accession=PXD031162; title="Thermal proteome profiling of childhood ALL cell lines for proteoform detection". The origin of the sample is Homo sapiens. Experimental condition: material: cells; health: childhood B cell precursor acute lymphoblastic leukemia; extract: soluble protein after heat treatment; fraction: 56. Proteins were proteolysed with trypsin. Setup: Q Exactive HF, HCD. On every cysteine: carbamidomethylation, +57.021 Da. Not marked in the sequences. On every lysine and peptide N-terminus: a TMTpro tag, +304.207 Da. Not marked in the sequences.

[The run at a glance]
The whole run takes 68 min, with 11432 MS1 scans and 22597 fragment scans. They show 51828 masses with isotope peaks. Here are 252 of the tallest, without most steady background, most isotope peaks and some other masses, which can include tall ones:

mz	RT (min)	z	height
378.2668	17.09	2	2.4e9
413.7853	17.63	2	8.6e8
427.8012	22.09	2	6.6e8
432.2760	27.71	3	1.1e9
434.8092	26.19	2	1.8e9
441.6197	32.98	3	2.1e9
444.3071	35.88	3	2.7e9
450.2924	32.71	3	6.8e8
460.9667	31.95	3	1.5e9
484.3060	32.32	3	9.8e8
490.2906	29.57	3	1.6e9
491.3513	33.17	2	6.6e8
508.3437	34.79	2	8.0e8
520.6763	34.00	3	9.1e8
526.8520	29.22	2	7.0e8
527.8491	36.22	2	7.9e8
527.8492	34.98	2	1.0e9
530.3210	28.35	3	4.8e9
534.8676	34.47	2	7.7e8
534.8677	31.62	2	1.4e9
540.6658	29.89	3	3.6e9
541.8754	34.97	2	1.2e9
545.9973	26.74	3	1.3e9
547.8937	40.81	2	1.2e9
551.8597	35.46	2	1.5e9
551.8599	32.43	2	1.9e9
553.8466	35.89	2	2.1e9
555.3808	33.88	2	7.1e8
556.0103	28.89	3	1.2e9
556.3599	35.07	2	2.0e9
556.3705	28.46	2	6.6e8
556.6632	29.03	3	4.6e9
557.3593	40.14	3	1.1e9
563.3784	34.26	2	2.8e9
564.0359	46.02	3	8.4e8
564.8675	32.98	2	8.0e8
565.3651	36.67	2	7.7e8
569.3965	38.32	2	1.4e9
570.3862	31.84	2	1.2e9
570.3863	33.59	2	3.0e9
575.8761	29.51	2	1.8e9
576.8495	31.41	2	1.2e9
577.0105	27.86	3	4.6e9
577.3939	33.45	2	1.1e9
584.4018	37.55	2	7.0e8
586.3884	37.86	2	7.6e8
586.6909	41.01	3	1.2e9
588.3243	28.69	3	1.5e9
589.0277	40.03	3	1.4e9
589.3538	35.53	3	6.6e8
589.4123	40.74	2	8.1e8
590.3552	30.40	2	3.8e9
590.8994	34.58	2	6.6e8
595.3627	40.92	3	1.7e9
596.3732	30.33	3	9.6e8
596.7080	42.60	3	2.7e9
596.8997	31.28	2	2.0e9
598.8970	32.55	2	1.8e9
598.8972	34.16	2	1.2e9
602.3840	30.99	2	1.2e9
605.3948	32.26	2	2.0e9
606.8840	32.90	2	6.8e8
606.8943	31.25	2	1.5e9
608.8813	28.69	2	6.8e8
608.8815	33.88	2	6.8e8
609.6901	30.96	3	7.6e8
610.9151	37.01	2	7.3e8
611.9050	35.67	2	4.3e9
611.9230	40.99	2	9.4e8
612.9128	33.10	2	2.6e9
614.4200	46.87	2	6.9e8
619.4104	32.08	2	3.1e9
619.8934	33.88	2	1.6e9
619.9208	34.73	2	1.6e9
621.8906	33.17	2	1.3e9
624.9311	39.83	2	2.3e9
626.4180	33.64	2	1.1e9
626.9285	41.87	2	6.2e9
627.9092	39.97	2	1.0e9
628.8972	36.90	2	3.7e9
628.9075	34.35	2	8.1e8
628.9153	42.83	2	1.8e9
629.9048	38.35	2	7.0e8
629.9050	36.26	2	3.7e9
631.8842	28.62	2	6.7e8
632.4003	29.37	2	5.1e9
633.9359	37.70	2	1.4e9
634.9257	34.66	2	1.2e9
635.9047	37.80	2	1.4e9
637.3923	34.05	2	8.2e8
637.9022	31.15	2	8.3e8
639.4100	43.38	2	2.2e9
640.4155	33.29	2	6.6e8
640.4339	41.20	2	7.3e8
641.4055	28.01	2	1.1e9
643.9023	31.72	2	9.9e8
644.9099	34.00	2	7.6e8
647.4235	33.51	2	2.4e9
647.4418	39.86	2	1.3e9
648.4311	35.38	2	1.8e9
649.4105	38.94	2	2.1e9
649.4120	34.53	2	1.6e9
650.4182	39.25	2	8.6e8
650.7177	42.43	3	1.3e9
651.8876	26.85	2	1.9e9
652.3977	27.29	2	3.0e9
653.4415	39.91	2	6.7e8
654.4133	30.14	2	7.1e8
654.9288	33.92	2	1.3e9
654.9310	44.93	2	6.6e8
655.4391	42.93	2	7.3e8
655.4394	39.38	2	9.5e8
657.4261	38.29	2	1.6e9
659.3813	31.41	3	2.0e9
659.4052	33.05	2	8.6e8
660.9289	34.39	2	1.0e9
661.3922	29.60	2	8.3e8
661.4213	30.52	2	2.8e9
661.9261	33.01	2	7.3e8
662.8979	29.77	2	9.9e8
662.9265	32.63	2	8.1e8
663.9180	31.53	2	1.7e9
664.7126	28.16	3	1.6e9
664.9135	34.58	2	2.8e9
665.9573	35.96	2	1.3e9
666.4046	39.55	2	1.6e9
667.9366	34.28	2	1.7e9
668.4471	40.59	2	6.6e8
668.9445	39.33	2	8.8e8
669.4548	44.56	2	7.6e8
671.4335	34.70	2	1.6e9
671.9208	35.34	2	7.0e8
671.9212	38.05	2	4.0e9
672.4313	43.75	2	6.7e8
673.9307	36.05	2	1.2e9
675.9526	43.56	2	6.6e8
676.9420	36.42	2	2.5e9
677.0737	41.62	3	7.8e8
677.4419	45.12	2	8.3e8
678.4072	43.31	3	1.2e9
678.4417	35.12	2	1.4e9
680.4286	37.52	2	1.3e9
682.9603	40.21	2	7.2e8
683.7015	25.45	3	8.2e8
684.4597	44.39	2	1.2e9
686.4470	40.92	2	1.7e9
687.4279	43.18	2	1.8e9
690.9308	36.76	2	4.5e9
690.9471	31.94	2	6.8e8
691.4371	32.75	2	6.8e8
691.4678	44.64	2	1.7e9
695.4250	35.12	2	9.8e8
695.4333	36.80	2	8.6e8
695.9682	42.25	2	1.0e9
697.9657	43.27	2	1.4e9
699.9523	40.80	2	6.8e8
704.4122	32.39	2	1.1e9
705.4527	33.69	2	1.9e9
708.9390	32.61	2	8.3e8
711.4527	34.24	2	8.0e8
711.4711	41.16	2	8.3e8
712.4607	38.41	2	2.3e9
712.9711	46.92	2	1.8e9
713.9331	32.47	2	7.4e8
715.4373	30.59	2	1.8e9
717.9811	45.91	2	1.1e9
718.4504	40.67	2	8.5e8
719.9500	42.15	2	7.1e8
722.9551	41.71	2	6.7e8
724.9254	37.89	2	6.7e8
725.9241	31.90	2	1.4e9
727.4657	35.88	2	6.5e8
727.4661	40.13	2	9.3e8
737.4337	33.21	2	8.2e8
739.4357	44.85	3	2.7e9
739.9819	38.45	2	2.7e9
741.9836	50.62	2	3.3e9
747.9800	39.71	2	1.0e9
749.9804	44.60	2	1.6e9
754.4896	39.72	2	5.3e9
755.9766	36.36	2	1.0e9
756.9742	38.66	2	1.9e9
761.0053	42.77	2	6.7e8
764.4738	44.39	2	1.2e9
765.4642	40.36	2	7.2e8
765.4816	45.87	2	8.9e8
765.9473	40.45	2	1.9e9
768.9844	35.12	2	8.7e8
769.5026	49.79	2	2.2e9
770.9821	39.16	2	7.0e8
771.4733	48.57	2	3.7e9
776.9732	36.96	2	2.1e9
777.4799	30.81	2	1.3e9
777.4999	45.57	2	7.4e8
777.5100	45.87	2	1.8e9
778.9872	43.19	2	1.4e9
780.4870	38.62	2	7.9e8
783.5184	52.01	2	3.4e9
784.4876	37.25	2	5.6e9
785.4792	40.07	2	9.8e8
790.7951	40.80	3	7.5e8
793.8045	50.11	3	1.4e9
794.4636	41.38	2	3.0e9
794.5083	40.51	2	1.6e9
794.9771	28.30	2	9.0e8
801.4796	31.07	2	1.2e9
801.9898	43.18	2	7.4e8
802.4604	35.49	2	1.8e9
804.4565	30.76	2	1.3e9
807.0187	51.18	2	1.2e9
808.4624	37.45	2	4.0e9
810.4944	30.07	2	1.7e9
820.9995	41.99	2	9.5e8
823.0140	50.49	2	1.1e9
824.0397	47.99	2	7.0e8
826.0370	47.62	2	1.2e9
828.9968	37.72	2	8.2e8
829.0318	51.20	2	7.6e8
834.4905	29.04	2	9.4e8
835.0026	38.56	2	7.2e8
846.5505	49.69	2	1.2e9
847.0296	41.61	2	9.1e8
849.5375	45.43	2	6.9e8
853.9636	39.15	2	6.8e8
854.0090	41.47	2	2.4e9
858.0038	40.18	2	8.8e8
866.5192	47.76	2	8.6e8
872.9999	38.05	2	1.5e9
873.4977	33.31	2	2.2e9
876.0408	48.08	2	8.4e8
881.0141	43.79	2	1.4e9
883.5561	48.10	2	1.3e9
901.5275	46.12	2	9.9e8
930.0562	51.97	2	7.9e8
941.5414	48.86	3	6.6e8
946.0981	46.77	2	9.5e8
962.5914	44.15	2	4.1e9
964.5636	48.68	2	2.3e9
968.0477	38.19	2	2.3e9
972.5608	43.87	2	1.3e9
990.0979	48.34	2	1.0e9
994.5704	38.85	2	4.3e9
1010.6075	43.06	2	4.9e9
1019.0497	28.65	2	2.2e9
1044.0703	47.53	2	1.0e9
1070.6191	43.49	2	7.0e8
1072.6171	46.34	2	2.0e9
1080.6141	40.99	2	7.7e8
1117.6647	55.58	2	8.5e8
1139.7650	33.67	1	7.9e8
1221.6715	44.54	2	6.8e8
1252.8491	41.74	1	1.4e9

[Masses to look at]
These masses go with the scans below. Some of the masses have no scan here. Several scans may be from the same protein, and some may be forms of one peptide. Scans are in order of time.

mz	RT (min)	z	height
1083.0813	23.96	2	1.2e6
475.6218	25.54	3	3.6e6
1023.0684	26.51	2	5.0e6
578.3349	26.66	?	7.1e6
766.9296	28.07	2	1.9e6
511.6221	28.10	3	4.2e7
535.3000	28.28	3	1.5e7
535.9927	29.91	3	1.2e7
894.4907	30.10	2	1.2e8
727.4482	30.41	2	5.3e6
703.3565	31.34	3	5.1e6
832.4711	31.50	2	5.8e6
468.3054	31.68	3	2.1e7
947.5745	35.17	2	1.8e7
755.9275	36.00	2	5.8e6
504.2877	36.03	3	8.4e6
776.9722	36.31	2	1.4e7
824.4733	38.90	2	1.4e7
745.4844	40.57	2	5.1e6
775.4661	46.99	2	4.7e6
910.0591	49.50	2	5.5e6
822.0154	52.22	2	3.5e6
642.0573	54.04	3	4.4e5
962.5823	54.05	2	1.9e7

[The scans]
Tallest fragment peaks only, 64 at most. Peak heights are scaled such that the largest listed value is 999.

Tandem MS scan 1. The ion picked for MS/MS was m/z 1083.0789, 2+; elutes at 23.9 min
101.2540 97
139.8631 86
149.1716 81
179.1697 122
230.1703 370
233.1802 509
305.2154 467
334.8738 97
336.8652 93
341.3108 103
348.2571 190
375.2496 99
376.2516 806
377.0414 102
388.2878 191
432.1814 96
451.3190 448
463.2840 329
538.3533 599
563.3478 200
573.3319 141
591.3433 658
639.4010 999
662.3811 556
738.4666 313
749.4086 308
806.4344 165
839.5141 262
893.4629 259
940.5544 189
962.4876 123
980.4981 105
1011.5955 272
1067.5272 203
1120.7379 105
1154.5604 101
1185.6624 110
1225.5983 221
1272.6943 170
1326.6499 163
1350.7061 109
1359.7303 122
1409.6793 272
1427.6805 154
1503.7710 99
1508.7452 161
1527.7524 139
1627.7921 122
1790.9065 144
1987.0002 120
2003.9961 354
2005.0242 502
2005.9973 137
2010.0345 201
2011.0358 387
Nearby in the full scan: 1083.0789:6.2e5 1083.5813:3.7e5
Interpretation: ASQASGSSSSATTVTSK
ID confidence: confident
Source protein: Lysine-specific demethylase 3B (KDM3B, Q7LBC6)
Fragment assignments: 305.2154: tag ion | 348.2571: a1 | 376.2516: b1 | 451.3190: y1 | 463.2840: b2 | 538.3533: y2 | 563.3478: a3 | 573.3319: b3-18 | 591.3433: b3 | 639.4010: y3 | 662.3811: b4 | 738.4666: y4 | 749.4086: b5 | 806.4344: b6 | 839.5141: y5 | 893.4629: b7 | 940.5544: y6 | 962.4876: b8-18 | 980.4981: b8 | 1011.5955: y7 | 1067.5272: b9 | 1154.5604: b10 | 1185.6624: y9 | 1225.5983: b11 | 1272.6943: y10 | 1326.6499: b12 | 1359.7303: y11 | 1409.6793: b13-18 | 1427.6805: b13 | 1503.7710: y13 | 1508.7452: b14-18 | 1627.7921: b15

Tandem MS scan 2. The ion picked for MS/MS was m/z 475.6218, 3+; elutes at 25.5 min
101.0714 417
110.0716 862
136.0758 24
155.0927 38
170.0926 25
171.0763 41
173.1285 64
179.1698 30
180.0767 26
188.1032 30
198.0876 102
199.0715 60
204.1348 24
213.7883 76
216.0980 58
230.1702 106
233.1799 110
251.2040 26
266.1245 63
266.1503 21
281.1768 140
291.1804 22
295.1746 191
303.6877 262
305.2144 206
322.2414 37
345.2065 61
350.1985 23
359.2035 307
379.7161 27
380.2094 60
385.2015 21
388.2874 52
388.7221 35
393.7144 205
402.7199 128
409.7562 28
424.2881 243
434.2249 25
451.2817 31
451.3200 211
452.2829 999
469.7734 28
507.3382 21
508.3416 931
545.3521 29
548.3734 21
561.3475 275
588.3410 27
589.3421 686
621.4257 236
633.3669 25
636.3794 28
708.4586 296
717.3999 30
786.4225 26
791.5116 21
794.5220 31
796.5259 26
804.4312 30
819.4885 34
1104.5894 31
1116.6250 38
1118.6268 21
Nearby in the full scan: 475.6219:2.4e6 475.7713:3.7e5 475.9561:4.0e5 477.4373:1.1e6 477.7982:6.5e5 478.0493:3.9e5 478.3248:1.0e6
Interpretation: FHQSIGK
ID confidence: confident
Source protein: Set1/Ash2 histone methyltransferase complex subunit ASH2 (ASH2L, Q9UBL3)
Fragment assignments: 101.0714: imm. Q | 110.0716: imm. H | 188.1032: int(QS-28) | 198.0876: int(QS-18) | 216.0980: int(QS) | 266.1245: int(HQ) | 295.1746: b2^2 | 305.2144: tag ion | 350.1985: b3-18^2 | 359.2035: b3^2 | 393.7144: b4-18^2 | 402.7199: b4^2 | 409.7562: y5-18^2 | 424.2881: a1 | 451.3200: y1 | 452.2829: b1 | 508.3416: y2 | 561.3475: a2 | 589.3421: b2 | 621.4257: y3 | 708.4586: y4 | 717.3999: b3 | 786.4225: b4-18 | 804.4312: b4 | 819.4885: y5-17

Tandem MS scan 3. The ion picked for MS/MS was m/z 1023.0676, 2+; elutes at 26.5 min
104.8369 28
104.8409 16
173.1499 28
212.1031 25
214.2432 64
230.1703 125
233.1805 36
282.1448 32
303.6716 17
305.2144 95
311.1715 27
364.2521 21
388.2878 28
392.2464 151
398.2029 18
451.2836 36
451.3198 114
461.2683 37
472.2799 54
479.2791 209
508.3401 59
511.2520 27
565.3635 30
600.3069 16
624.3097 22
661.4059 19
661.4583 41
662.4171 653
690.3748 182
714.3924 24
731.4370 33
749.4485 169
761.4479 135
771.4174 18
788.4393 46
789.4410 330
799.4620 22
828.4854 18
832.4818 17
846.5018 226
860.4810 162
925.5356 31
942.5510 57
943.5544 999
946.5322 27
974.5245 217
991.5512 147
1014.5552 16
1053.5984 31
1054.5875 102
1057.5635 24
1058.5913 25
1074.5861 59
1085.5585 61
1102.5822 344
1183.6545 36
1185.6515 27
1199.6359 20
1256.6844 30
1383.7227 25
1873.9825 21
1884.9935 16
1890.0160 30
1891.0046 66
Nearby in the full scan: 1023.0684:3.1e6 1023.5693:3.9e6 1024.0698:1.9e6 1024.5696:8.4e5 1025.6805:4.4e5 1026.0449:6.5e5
Interpretation: SSPNVANQPPSPGGK
ID confidence: confident
Source protein: Afadin (AFDN, P55196)
Fragment assignments: 212.1031: int(PN) | 282.1448: int(PPS) | 305.2144: tag ion | 311.1715: int(PNV) | 364.2521: a1 | 392.2464: b1 | 398.2029: int(SPNV) | 451.2836: a2 | 451.3198: y1 | 461.2683: b2-18 | 472.2799: y7^2 | 479.2791: b2 | 508.3401: y2 | 565.3635: y3 | 624.3097: int(PNVANQ) | 662.4171: y4 | 690.3748: b4 | 731.4370: y5-18 | 749.4485: y5 | 761.4479: a5 | 789.4410: b5 | 828.4854: y6-18 | 832.4818: a6 | 846.5018: y6 | 860.4810: b6 | 925.5356: y7-18 | 943.5544: y7 | 946.5322: a7 | 974.5245: b7 | 1014.5552: precursor-17^2 | 1053.5984: y8-18 | 1054.5875: y8-17 | 1074.5861: a8 | 1085.5585: b8-17 | 1102.5822: b8 | 1185.6515: y9 | 1199.6359: b9 | 1256.6844: y10 | 1383.7227: b11

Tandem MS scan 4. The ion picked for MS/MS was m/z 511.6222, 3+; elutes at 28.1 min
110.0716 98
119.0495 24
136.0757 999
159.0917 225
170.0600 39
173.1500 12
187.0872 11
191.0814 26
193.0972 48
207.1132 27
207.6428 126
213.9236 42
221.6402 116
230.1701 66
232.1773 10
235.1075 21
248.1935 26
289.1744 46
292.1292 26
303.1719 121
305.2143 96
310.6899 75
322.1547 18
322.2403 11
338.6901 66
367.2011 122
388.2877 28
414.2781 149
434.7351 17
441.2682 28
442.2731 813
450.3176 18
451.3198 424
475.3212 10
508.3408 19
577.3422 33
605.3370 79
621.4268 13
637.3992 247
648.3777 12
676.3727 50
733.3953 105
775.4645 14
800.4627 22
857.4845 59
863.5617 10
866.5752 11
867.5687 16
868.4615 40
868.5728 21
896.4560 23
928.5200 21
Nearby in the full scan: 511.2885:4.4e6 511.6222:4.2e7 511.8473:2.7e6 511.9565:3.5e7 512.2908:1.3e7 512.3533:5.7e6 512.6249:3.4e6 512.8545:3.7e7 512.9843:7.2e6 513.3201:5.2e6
Interpretation: HYAGYWK
ID confidence: confident
Source protein: Enoyl-CoA delta isomerase 1, mitochondrial (ECI1, P42126)
Fragment assignments: 110.0716: imm. H | 136.0757: imm. Y | 159.0917: imm. W | 207.1132: int(YA-28) | 221.6402: b1^2 | 235.1075: int(YA) | 292.1292: int(YAG) | 303.1719: b2^2 | 305.2143: tag ion | 310.6899: y2-17^2 | 338.6901: b3^2 | 367.2011: b4^2 | 414.2781: a1 | 442.2731: b1 | 451.3198: y1 | 577.3422: a2 | 605.3370: b2 | 637.3992: y2 | 648.3777: a3 | 676.3727: b3 | 733.3953: b4 | 800.4627: y3 | 857.4845: y4 | 868.4615: a5 | 896.4560: b5 | 928.5200: y5

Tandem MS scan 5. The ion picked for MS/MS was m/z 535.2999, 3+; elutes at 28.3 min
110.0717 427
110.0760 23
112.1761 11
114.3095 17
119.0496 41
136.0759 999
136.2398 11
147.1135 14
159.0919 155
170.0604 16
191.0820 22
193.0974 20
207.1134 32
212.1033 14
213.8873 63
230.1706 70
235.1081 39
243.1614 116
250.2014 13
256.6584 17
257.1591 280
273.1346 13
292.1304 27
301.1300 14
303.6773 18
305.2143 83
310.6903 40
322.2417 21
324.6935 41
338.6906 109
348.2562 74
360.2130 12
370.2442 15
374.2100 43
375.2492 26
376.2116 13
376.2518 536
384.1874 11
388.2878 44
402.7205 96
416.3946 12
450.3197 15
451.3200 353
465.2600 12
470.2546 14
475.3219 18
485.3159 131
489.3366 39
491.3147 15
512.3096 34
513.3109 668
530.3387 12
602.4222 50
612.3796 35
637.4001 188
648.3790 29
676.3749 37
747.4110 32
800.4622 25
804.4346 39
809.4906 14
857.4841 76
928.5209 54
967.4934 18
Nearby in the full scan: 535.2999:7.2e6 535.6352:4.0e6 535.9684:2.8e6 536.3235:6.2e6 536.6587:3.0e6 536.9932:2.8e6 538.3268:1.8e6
Compared with scan 4, this peptide measures about 71.03 Da heavier. Recurring here: scan 4's y1, y2, y3, y4 and y5. Moved by the same mass, divided by the ion's charge: that scan's b1 to 513.3109 (b2 here), b1^2 to 257.1591 (b2^2 here), b2 to 676.3749 (b3 here), b2^2 to 338.6906 (b3^2 here), b3 to 747.4110 (b4 here).
Interpretation: AHYAGYWK
ID confidence: confident
Source protein: Enoyl-CoA delta isomerase 1, mitochondrial (ECI1, P42126)
Fragment assignments: 110.0717: imm. H | 136.0759: imm. Y | 159.0919: imm. W | 207.1134: int(YA-28) | 235.1081: int(YA) | 257.1591: b2^2 | 273.1346: int(HY-28) | 292.1304: int(YAG) | 301.1300: int(HY) | 305.2143: tag ion | 310.6903: y2-17^2 | 338.6906: b3^2 | 348.2562: a1 | 374.2100: b4^2 | 376.2518: b1 | 402.7205: b5^2 | 451.3200: y1 | 485.3159: a2 | 513.3109: b2 | 637.4001: y2 | 648.3790: a3 | 676.3749: b3 | 747.4110: b4 | 800.4622: y3 | 804.4346: b5 | 857.4841: y4 | 928.5209: y5 | 967.4934: b6

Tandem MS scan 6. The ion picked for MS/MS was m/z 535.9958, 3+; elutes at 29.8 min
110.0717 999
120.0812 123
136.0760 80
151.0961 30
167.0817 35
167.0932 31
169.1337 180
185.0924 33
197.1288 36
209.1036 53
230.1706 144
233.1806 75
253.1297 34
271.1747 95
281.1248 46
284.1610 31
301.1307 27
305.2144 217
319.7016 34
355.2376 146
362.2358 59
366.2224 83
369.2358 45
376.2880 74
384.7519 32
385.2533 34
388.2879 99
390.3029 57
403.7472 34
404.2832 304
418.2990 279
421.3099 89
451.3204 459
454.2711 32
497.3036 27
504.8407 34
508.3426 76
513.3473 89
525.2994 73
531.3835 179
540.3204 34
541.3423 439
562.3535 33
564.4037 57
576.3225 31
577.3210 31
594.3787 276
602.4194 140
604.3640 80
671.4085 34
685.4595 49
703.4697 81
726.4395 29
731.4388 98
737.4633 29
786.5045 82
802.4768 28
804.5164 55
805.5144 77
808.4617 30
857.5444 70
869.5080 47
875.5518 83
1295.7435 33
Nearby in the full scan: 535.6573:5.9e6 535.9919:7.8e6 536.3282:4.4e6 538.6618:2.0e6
Interpretation: LIATTAHE[Methyl]K
ID confidence: probable
Source protein: Tyrosine-protein kinase SYK (SYK, P43405)
Fragment assignments: 110.0717: imm. H | 209.1036: int(AH) | 253.1297: int(HE[Methyl]-28) | 281.1248: int(HE[Methyl]) | 305.2144: tag ion | 366.2224: y3^2 | 390.3029: a1 | 418.2990: b1 | 451.3204: y1 | 531.3835: b2 | 594.3787: y2 | 602.4194: b3 | 685.4595: b4-18 | 703.4697: b4 | 731.4388: y3 | 786.5045: b5-18 | 802.4768: y4 | 804.5164: b5 | 857.5444: b6-18 | 875.5518: b6

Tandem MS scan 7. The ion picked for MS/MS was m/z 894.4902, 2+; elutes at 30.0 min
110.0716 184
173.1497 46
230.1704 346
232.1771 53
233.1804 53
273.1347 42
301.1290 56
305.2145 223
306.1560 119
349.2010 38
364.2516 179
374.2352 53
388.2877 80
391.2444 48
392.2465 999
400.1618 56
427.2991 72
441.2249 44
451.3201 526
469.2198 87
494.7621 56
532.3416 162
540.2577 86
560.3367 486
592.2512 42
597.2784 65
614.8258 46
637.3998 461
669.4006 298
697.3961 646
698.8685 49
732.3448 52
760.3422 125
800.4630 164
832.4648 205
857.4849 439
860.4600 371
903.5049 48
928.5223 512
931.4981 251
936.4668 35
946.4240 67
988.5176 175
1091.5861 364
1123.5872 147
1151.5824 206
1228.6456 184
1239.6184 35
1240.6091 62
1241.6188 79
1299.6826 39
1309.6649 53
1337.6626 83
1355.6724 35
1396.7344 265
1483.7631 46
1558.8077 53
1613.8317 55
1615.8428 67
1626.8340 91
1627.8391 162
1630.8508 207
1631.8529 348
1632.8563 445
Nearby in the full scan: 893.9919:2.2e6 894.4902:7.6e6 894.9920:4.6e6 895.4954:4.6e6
Against scan 5, this peptide measures about 184.09 Da heavier. The peaks in common include scan 5's y1, y2, y3, y4 and y5. Moved by the same mass: that scan's b1 to 560.3367 (b3 here), b2 to 697.3961 (b4 here), b3 to 860.4600 (b5 here), b4 to 931.4981 (b6 here), b5 to 988.5176 (b7 here).
Interpretation: SPAHYAGYWK
ID confidence: confident
Source protein: Enoyl-CoA delta isomerase 1, mitochondrial (ECI1, P42126)
Fragment assignments: 110.0716: imm. H | 273.1347: int(HY-28) | 301.1290: int(HY) | 305.2145: tag ion | 306.1560: int(PAH) | 364.2516: a1 | 392.2465: b1 | 451.3201: y1 | 469.2198: int(PAHY) | 494.7621: b7^2 | 532.3416: a3 | 540.2577: int(PAHYA) | 560.3367: b3 | 597.2784: int(PAHYAG) | 614.8258: y7^2 | 637.3998: y2 | 669.4006: a4 | 697.3961: b4 | 698.8685: y9^2 | 800.4630: y3 | 832.4648: a5 | 857.4849: y4 | 860.4600: b5 | 903.5049: a6 | 928.5223: y5 | 931.4981: b6 | 988.5176: b7 | 1091.5861: y6 | 1123.5872: a8 | 1151.5824: b8 | 1228.6456: y7 | 1299.6826: y8 | 1309.6649: a9 | 1337.6626: b9 | 1396.7344: y9

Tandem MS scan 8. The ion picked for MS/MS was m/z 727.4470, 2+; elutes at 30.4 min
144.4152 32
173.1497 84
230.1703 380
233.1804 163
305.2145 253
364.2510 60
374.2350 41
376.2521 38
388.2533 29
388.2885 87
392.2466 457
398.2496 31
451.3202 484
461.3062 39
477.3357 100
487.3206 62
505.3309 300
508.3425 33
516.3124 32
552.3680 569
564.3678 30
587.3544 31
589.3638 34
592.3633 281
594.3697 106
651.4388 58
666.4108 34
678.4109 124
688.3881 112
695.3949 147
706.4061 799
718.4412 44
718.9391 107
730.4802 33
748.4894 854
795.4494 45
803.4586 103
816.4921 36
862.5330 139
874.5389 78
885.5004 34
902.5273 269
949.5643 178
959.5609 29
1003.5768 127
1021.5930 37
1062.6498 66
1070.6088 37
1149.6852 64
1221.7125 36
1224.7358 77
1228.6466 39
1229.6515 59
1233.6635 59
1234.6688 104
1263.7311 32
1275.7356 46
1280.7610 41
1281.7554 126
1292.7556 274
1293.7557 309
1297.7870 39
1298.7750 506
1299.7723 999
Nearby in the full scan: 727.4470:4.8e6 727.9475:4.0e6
Interpretation: no peptide assigned

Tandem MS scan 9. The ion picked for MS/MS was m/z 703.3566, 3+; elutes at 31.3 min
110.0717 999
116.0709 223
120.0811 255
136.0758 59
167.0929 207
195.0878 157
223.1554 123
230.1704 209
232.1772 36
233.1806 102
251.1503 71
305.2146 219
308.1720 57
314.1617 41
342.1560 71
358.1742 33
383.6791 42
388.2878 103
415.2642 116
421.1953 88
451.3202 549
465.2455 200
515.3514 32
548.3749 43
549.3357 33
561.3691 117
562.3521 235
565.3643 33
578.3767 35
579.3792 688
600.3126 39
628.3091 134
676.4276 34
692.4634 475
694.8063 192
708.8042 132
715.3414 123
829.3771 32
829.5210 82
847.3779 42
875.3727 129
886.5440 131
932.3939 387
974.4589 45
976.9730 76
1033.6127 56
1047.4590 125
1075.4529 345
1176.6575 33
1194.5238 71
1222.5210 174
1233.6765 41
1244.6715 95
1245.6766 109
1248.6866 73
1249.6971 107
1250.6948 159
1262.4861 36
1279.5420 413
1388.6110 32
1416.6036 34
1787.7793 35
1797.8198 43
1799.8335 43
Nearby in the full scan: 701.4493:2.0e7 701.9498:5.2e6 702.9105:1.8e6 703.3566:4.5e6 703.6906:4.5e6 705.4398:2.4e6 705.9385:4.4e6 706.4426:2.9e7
Interpretation: CYSCGE[Methyl]FGHIQK
ID confidence: probable
Source protein: CCHC-type zinc finger nucleic acid binding protein (CNBP, P62633)
Fragment assignments: 110.0717: imm. H | 120.0811: imm. F | 136.0758: imm. Y | 167.0929: int(GH-28) | 195.0878: int(GH) | 223.1554: int(HI-28) | 251.1503: int(HI) | 305.2146: tag ion | 308.1720: int(GHI) | 342.1560: int(FGH) | 415.2642: y4^2 | 451.3202: y1 | 465.2455: b1 | 561.3691: y2-18 | 562.3521: y2-17 | 579.3792: y2 | 600.3126: a2 | 628.3091: b2 | 692.4634: y3 | 708.8042: b9^2 | 715.3414: b3 | 829.3771: b11^2 | 829.5210: y4 | 847.3779: a4 | 875.3727: b4 | 886.5440: y5 | 932.3939: b5 | 1033.6127: y6 | 1047.4590: a6 | 1075.4529: b6 | 1194.5238: a7 | 1222.5210: b7 | 1279.5420: b8 | 1388.6110: a9 | 1416.6036: b9

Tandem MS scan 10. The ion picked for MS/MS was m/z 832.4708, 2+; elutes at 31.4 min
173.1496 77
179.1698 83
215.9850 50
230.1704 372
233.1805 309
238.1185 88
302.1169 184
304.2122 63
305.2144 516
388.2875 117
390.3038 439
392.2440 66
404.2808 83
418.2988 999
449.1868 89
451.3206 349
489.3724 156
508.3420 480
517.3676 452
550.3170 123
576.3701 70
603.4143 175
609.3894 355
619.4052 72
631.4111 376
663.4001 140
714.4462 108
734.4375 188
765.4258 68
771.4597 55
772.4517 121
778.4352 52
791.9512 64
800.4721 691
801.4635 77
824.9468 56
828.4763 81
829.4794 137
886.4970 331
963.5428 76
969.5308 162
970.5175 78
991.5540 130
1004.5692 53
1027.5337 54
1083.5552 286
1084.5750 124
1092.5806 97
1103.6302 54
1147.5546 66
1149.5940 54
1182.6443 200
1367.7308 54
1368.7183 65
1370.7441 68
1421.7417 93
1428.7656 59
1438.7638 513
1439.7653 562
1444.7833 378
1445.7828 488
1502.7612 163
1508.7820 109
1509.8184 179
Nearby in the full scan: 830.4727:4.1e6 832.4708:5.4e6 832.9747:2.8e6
Interpretation: LVNM[Oxidation]GGYTGK
ID confidence: confident
Source protein: Schlafen family member 11 (SLFN11, Q7Z7L1) (or a close relative)
Fragment assignments: 305.2144: tag ion | 390.3038: a1 | 418.2988: b1 | 451.3206: y1 | 489.3724: a2 | 508.3420: y2 | 517.3676: b2 | 603.4143: a3 | 609.3894: y3 | 631.4111: b3 | 714.4462: b4-64 | 772.4517: y4 | 800.4721: precursor-64^2 | 829.4794: y5 | 886.4970: y6 | 969.5308: y7-64 | 991.5540: b7-64 | 1182.6443: y9-64

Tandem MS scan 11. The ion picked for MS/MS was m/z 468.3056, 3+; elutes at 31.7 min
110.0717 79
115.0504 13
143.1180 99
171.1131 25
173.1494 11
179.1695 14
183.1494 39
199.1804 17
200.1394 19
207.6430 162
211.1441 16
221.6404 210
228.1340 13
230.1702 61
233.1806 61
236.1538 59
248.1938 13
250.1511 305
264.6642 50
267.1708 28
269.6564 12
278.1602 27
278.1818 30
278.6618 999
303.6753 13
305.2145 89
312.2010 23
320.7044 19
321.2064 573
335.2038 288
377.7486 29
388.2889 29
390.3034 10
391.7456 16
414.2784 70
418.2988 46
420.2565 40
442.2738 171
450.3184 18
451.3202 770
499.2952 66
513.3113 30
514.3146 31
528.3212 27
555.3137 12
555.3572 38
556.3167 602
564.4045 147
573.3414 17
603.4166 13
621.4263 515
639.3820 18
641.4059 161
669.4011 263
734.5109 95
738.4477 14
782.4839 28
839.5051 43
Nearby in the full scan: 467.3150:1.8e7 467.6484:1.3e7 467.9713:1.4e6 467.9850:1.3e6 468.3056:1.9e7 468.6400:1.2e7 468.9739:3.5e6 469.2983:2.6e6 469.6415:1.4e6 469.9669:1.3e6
Interpretation: HGGLLGIK
ID confidence: confident
Source protein: TATA-binding protein-associated factor 172 (BTAF1, O14981)
Fragment assignments: 110.0717: imm. H | 115.0504: int(GG) | 143.1180: int(GL-28) | 171.1131: int(GL) | 221.6404: b1^2 | 228.1340: int(GGL) | 250.1511: b2^2 | 269.6564: b3-18^2 | 278.6618: b3^2 | 305.2145: tag ion | 335.2038: b4^2 | 391.7456: b5^2 | 414.2784: a1 | 420.2565: b6^2 | 442.2738: b1 | 451.3202: y1 | 499.2952: b2 | 528.3212: a3 | 556.3167: b3 | 564.4045: y2 | 603.4166: y3-18 | 621.4263: y3 | 641.4059: a4 | 669.4011: b4 | 734.5109: y4 | 782.4839: b5 | 839.5051: b6

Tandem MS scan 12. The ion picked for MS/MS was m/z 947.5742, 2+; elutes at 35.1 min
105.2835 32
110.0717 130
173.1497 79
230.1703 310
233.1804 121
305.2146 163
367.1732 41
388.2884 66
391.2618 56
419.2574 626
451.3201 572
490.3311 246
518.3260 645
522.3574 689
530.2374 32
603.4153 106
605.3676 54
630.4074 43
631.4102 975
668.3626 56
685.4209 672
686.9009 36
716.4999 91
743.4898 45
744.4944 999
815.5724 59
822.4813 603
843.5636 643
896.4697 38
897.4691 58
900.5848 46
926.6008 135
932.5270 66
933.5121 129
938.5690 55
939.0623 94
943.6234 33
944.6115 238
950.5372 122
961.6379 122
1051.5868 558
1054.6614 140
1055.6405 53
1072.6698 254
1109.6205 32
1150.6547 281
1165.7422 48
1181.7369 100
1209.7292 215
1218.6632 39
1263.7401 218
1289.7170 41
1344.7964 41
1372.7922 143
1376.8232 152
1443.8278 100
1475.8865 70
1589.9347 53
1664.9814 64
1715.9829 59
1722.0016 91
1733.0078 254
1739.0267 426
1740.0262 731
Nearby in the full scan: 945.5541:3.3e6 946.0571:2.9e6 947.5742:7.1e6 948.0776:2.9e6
Interpretation: NVLLVTQHYAK
ID confidence: confident
Source protein: Tyrosine-protein kinase SYK (SYK, P43405)
Fragment assignments: 110.0717: imm. H | 305.2146: tag ion | 367.1732: int(TQH) | 391.2618: a1 | 419.2574: b1 | 451.3201: y1 | 490.3311: a2 | 518.3260: b2 | 522.3574: y2 | 530.2374: int(TQHY) | 603.4153: a3 | 605.3676: b8^2 | 631.4102: b3 | 685.4209: y3 | 686.9009: b9^2 | 716.4999: a4 | 744.4944: b4 | 815.5724: a5 | 822.4813: y4 | 843.5636: b5 | 926.6008: b6-18 | 933.5121: y5-17 | 938.5690: precursor-18^2 | 939.0623: precursor-17^2 | 944.6115: b6 | 950.5372: y5 | 1051.5868: y6 | 1054.6614: b7-18 | 1055.6405: b7-17 | 1072.6698: b7 | 1150.6547: y7 | 1181.7369: a8 | 1209.7292: b8 | 1263.7401: y8 | 1344.7964: a9 | 1372.7922: b9 | 1376.8232: y9 | 1443.8278: b10 | 1475.8865: y10

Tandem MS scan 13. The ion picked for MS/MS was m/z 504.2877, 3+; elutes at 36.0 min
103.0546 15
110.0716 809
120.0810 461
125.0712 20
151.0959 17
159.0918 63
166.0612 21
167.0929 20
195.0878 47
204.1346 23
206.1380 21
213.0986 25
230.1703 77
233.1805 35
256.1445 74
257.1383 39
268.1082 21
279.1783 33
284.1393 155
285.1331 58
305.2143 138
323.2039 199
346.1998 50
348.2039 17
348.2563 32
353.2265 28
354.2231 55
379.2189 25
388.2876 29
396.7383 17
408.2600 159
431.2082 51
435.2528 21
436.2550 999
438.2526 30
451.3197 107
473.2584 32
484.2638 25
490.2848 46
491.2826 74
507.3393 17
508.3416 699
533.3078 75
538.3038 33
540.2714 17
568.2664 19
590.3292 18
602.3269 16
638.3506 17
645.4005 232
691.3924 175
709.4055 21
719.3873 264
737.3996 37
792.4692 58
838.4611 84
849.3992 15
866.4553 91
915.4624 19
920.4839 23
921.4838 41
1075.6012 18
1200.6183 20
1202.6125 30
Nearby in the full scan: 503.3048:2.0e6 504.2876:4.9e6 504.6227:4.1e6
Interpretation: MPWFHGK
ID confidence: confident
Source protein: Tyrosine-protein kinase SYK (SYK, P43405) (or a close relative)
Fragment assignments: 110.0716: imm. H | 120.0810: imm. F | 159.0918: imm. W | 167.0929: int(HG-28) | 195.0878: int(HG) | 256.1445: int(PW-28) | 257.1383: int(FH-28) | 284.1393: int(PW) | 285.1331: int(FH) | 305.2143: tag ion | 323.2039: y3^2 | 396.7383: y4^2 | 408.2600: a1 | 431.2082: int(PWF) | 436.2550: b1 | 451.3197: y1 | 508.3416: y2 | 533.3078: b2 | 538.3038: y6^2 | 568.2664: int(PWFH) | 645.4005: y3 | 691.3924: a3 | 719.3873: b3 | 792.4692: y4 | 838.4611: a4 | 866.4553: b4 | 1075.6012: y6

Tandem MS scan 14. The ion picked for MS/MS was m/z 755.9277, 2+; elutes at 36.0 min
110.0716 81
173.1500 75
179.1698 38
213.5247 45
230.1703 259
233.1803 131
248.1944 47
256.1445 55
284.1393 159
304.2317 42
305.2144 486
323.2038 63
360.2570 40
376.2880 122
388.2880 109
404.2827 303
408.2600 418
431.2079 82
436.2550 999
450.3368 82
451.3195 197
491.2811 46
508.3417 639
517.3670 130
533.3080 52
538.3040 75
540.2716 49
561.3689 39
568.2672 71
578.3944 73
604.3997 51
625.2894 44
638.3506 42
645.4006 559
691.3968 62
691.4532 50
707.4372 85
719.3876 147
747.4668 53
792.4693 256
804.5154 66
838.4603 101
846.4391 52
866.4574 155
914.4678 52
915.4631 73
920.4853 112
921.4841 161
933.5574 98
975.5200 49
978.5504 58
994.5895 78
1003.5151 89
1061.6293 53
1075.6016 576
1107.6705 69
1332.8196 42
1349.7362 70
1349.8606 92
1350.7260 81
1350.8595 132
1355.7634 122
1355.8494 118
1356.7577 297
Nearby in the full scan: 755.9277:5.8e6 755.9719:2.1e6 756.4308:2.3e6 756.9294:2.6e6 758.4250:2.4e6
The same neutral mass as scan 13, at another charge and at about the same time. Recurring here: that scan's b3, b4, y1, y2, y3, y4, y6 and y6^2.
Interpretation: MPWFHGK
ID confidence: confident
Source protein: Tyrosine-protein kinase SYK (SYK, P43405) (or a close relative)
Fragment assignments: 110.0716: imm. H | 256.1445: int(PW-28) | 284.1393: int(PW) | 305.2144: tag ion | 408.2600: a1 | 431.2079: int(PWF) | 436.2550: b1 | 451.3195: y1 | 508.3417: y2 | 533.3080: b2 | 538.3040: y6^2 | 568.2672: int(PWFH) | 625.2894: int(PWFHG) | 645.4006: y3 | 691.3968: a3 | 719.3876: b3 | 792.4693: y4 | 838.4603: a4 | 866.4574: b4 | 975.5200: a5 | 978.5504: y5 | 1003.5151: b5 | 1075.6016: y6

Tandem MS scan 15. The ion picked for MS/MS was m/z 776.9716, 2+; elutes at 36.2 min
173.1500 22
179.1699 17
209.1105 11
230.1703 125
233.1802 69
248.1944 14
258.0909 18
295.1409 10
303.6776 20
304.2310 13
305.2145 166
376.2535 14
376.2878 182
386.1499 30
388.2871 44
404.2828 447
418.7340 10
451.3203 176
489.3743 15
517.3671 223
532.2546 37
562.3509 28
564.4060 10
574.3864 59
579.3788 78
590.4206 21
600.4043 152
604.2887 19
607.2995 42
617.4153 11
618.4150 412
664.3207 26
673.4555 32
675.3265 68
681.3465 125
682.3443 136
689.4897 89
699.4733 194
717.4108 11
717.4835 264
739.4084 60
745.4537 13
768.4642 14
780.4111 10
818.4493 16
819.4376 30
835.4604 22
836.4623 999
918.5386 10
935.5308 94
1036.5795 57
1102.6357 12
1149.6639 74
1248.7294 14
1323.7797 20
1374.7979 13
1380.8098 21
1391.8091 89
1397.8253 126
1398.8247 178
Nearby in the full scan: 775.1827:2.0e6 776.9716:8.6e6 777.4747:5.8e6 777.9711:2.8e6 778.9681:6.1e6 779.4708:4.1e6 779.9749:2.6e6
Interpretation: VLTVPCQK
ID confidence: confident
Source protein: Tyrosine-protein kinase SYK (SYK, P43405)
Fragment assignments: 258.0909: int(PC) | 305.2145: tag ion | 376.2878: a1 | 386.1499: int(PCQ) | 404.2828: b1 | 418.7340: y4^2 | 451.3203: y1 | 489.3743: a2 | 517.3671: b2 | 562.3509: y2-17 | 579.3788: y2 | 590.4206: a3 | 600.4043: b3-18 | 618.4150: b3 | 689.4897: a4 | 699.4733: b4-18 | 717.4835: b4 | 739.4084: y3 | 768.4642: precursor-17^2 | 818.4493: y4-18 | 819.4376: y4-17 | 836.4623: y4 | 935.5308: y5 | 1036.5795: y6 | 1102.6357: b7 | 1149.6639: y7

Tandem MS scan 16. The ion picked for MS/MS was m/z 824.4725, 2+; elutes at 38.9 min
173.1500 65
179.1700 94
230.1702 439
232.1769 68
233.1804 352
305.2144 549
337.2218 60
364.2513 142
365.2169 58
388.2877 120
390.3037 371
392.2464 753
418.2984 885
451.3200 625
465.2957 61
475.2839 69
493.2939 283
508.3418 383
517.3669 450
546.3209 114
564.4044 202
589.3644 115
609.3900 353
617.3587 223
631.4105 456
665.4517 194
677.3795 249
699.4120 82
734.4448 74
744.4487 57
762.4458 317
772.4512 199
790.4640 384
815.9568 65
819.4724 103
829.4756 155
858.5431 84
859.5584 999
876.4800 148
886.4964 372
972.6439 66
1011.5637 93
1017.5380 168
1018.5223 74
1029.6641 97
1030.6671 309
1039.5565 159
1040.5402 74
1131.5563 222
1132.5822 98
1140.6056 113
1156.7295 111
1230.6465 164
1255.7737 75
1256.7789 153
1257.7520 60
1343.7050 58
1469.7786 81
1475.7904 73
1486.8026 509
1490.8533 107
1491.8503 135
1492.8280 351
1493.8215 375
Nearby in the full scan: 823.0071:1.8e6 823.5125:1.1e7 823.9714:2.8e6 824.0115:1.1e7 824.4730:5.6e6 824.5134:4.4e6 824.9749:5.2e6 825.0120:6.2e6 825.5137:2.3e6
Against scan 10, the neutral mass is about 16.00 Da lighter. Recurring here: scan 10's b2, b3, y1, y2, y3, y4, y5 and y6.
Interpretation: LVNMGGYTGK
ID confidence: confident
Source protein: Schlafen family member 11 (SLFN11, Q7Z7L1) (or a close relative)
Fragment assignments: 305.2144: tag ion | 390.3037: a1 | 418.2984: b1 | 451.3200: y1 | 508.3418: y2 | 517.3669: b2 | 609.3900: y3 | 631.4105: b3 | 762.4458: b4 | 772.4512: y4 | 815.9568: precursor-17^2 | 819.4724: b5 | 829.4756: y5 | 886.4964: y6 | 1011.5637: a7 | 1017.5380: y7 | 1039.5565: b7 | 1140.6056: b8 | 1230.6465: y9
Further peaks fit a co-eluting peptide: SPGAPGPLTLK, charge 2, m/z 823.51; its peaks: 546.3209: b3 | 564.4044: y2 | 617.3587: b4 | 665.4517: y3 | 1029.6641: y7

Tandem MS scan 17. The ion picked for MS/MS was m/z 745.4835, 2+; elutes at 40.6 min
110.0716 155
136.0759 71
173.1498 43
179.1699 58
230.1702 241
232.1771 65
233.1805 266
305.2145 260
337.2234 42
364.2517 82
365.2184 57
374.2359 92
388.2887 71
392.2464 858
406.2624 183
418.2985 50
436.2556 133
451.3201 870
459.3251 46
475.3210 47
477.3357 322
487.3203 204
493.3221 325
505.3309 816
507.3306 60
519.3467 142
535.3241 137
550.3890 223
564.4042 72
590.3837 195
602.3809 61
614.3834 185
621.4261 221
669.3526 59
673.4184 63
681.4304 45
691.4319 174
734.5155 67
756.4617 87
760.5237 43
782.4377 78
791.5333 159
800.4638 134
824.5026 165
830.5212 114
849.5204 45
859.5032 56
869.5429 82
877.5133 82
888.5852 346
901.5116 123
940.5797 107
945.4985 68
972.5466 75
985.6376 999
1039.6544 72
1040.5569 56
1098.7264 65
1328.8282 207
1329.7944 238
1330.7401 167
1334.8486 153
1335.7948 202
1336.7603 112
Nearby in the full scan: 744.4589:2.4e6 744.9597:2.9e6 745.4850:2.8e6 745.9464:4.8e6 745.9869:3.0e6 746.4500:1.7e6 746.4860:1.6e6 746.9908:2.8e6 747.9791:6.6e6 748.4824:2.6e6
Interpretation: SLPPGLAVK
ID confidence: confident
Source protein: Large ribosomal subunit protein eL38 (RPL38, P63173)
Fragment assignments: 305.2145: tag ion | 364.2517: a1 | 365.2184: int(LPPG) | 392.2464: b1 | 436.2556: int(PPGLA) | 451.3201: y1 | 477.3357: a2 | 487.3203: b2-18 | 493.3221: y7^2 | 505.3309: b2 | 535.3241: int(PPGLAV) | 550.3890: y2 | 602.3809: b3 | 621.4261: y3 | 681.4304: b4-18 | 734.5155: y4 | 756.4617: b5 | 791.5333: y5 | 869.5429: b6 | 888.5852: y6 | 940.5797: b7 | 985.6376: y7 | 1039.6544: b8 | 1098.7264: y8

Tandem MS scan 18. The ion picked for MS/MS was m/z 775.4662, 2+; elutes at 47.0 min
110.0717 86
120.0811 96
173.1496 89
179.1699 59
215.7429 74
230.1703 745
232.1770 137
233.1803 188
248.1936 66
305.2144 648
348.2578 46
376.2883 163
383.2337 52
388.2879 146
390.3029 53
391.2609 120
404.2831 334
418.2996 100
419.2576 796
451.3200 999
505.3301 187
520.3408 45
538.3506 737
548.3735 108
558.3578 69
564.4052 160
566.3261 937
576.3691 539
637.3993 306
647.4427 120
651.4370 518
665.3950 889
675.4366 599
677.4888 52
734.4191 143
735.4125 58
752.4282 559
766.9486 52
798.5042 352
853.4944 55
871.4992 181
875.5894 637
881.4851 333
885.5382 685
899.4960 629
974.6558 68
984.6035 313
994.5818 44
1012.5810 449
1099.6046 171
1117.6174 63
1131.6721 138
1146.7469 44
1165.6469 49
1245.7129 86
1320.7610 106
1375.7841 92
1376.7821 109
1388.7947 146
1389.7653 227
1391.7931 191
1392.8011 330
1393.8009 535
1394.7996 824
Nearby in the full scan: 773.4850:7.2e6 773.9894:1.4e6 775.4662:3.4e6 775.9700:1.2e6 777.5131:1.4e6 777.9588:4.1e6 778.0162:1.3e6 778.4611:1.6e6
Interpretation: NFVSFISK
ID confidence: confident
Source protein: Enoyl-CoA delta isomerase 1, mitochondrial (ECI1, P42126)
Fragment assignments: 120.0811: imm. F | 305.2144: tag ion | 391.2609: a1 | 419.2576: b1 | 451.3200: y1 | 520.3408: y2-18 | 538.3506: y2 | 566.3261: b2 | 637.3993: a3 | 651.4370: y3 | 665.3950: b3 | 734.4191: b4-18 | 752.4282: b4 | 766.9486: precursor-17^2 | 798.5042: y4 | 871.4992: a5 | 881.4851: b5-18 | 885.5382: y5 | 899.4960: b5 | 984.6035: y6 | 1012.5810: b6 | 1099.6046: b7 | 1131.6721: y7

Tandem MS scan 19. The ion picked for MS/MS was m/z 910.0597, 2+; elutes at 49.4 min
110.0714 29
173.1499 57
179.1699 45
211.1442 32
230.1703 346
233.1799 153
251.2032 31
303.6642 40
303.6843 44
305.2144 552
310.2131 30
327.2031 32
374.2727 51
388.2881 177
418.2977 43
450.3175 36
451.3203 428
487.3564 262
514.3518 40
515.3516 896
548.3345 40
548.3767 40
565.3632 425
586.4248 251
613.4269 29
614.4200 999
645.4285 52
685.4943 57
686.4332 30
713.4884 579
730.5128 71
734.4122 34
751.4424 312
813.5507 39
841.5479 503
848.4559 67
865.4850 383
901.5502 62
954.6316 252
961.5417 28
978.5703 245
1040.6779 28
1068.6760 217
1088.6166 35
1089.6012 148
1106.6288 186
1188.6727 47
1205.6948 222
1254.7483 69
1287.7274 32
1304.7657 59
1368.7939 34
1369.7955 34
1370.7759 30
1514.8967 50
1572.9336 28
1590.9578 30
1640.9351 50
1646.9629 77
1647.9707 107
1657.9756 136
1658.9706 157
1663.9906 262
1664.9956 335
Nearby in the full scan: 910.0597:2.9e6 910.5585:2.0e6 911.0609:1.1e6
Interpretation: PLVVQLNWNK
ID confidence: confident
Source protein: Afadin (AFDN, P55196)
Fragment assignments: 305.2144: tag ion | 327.2031: int(VVQ) | 374.2727: a1 | 451.3203: y1 | 487.3564: a2 | 515.3516: b2 | 548.3345: y2-17 | 565.3632: y2 | 586.4248: a3 | 614.4200: b3 | 685.4943: a4 | 713.4884: b4 | 734.4122: y3-17 | 751.4424: y3 | 813.5507: a5 | 841.5479: b5 | 848.4559: y4-17 | 865.4850: y4 | 901.5502: precursor-17^2 | 954.6316: b6 | 961.5417: y5-17 | 978.5703: y5 | 1040.6779: a7 | 1068.6760: b7 | 1089.6012: y6-17 | 1106.6288: y6 | 1188.6727: y7-17 | 1205.6948: y7 | 1254.7483: b8 | 1287.7274: y8-17 | 1304.7657: y8 | 1368.7939: b9 | 1369.7955: b9 13C

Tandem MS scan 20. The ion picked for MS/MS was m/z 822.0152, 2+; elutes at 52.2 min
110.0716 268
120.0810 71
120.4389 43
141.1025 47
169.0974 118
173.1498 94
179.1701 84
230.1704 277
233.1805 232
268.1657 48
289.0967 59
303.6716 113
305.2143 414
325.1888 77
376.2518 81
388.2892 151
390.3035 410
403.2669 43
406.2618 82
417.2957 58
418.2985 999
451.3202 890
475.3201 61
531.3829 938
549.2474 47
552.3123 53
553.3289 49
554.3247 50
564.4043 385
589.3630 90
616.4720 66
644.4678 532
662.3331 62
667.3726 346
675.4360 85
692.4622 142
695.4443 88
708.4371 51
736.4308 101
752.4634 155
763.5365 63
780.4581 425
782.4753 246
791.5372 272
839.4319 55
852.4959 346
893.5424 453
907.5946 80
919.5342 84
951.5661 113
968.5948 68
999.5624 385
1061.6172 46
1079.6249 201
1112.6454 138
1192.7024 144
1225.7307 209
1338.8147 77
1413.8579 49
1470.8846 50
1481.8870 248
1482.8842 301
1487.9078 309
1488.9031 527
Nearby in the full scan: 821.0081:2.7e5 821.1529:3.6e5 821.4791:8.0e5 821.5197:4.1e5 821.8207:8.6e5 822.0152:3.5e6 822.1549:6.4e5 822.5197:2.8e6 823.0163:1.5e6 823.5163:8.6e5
Interpretation: ILIFCQLK
ID confidence: confident
Source protein: TATA-binding protein-associated factor 172 (BTAF1, O14981)
Fragment assignments: 120.0810: imm. F | 289.0967: int(CQ) | 305.2143: tag ion | 390.3035: a1 | 418.2985: b1 | 451.3202: y1 | 531.3829: b2 | 549.2474: int(IFCQ) | 564.4043: y2 | 616.4720: a3 | 644.4678: b3 | 675.4360: y3-17 | 692.4622: y3 | 763.5365: a4 | 791.5372: b4 | 852.4959: y4 | 951.5661: b5 | 999.5624: y5 | 1061.6172: b6-18 | 1079.6249: b6 | 1112.6454: y6 | 1192.7024: b7 | 1225.7307: y7

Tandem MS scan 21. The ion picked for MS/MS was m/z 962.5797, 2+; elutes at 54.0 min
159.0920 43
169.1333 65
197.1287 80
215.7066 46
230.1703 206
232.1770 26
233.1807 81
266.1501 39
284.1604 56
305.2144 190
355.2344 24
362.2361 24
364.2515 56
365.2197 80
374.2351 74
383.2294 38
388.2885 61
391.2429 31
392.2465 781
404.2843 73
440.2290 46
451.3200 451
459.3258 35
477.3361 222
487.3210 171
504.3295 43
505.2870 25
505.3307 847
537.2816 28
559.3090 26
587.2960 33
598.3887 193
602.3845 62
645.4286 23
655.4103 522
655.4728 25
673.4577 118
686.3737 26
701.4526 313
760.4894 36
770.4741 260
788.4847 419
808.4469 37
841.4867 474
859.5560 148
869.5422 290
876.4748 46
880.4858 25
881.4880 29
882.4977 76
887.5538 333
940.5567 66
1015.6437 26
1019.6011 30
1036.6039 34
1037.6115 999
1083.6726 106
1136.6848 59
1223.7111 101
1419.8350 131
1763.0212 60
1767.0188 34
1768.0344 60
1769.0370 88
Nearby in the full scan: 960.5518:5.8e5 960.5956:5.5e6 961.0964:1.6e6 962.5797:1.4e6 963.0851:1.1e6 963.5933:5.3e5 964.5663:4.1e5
Interpretation: SLPVSVPVWGFK
ID confidence: confident
Source protein: Proline-rich AKT1 substrate 1 (AKT1S1, Q96B36)
Fragment assignments: 159.0920: imm. W | 169.1333: int(PV-28) | 197.1287: int(PV) | 266.1501: int(PVS-18) | 284.1604: int(PVS) | 305.2144: tag ion | 364.2515: a1 | 383.2294: int(PVSV) | 392.2465: b1 | 440.2290: int(PVWG) | 451.3200: y1 | 477.3361: a2 | 487.3210: b2-18 | 505.3307: b2 | 587.2960: int(PVWGF) | 598.3887: y2 | 602.3845: b3 | 655.4103: y3 | 673.4577: a4 | 701.4526: b4 | 760.4894: a5 | 770.4741: b5-18 | 788.4847: b5 | 841.4867: y4 | 859.5560: a6 | 869.5422: b6-18 | 887.5538: b6 | 940.5567: y5 | 1037.6115: y6 | 1083.6726: b8 | 1136.6848: y7 | 1223.7111: y8 | 1419.8350: y10

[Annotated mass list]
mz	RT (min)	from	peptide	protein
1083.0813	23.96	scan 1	ASQASGSSSSATTVTSK	KDM3B
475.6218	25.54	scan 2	FHQSIGK	ASH2L
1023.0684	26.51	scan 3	SSPNVANQPPSPGGK	AFDN
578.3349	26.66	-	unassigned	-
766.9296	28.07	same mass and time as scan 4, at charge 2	HYAGYWK	ECI1
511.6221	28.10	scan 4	HYAGYWK	ECI1
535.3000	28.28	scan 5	AHYAGYWK	ECI1
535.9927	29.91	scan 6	LIATTAHE[Methyl]K	SYK
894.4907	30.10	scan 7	SPAHYAGYWK	ECI1
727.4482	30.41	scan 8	unassigned	-
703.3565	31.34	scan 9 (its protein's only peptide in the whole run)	CYSCGE[Methyl]FGHIQK	CNBP (rests on one peptide)
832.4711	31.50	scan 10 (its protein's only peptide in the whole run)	LVNM[Oxidation]GGYTGK	SLFN11 (or a close relative) (rests on one peptide)
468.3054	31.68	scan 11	HGGLLGIK	BTAF1
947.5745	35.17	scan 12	NVLLVTQHYAK	SYK
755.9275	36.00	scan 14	MPWFHGK	SYK (or a close relative)
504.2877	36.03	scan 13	MPWFHGK	SYK (or a close relative)
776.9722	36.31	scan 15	VLTVPCQK	SYK
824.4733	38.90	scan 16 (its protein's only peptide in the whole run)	LVNMGGYTGK	SLFN11 (or a close relative) (rests on one peptide)
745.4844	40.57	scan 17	SLPPGLAVK	RPL38
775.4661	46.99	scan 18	NFVSFISK	ECI1
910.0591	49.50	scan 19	PLVVQLNWNK	AFDN
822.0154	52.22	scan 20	ILIFCQLK	BTAF1
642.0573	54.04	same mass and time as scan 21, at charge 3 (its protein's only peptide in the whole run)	SLPVSVPVWGFK	AKT1S1 (rests on one peptide)
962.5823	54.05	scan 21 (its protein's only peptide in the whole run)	SLPVSVPVWGFK	AKT1S1 (rests on one peptide)

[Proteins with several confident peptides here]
- Scans 3 and 19: 2 peptides of Afadin (AFDN, P55196). These scans cover residues 110-119 and 1172-1186 of its 1824 residues.
- Scans 4, 5, 7 and 18: 4 peptides of Enoyl-CoA delta isomerase 1, mitochondrial (ECI1, P42126). These scans cover residues 117-126 and 276-283 of its 302 residues.
- Scans 6, 12, 13, 14 and 15: 4 peptides of Tyrosine-protein kinase SYK (SYK, P43405). These scans cover residues 157-172, 254-261 and 499-509 of its 635 residues. 1 of the peptides could also come from a close relative.
- Scans 11 and 20: 2 peptides of TATA-binding protein-associated factor 172 (BTAF1, O14981). These scans cover residues 407-414 and 1647-1654 of its 1849 residues.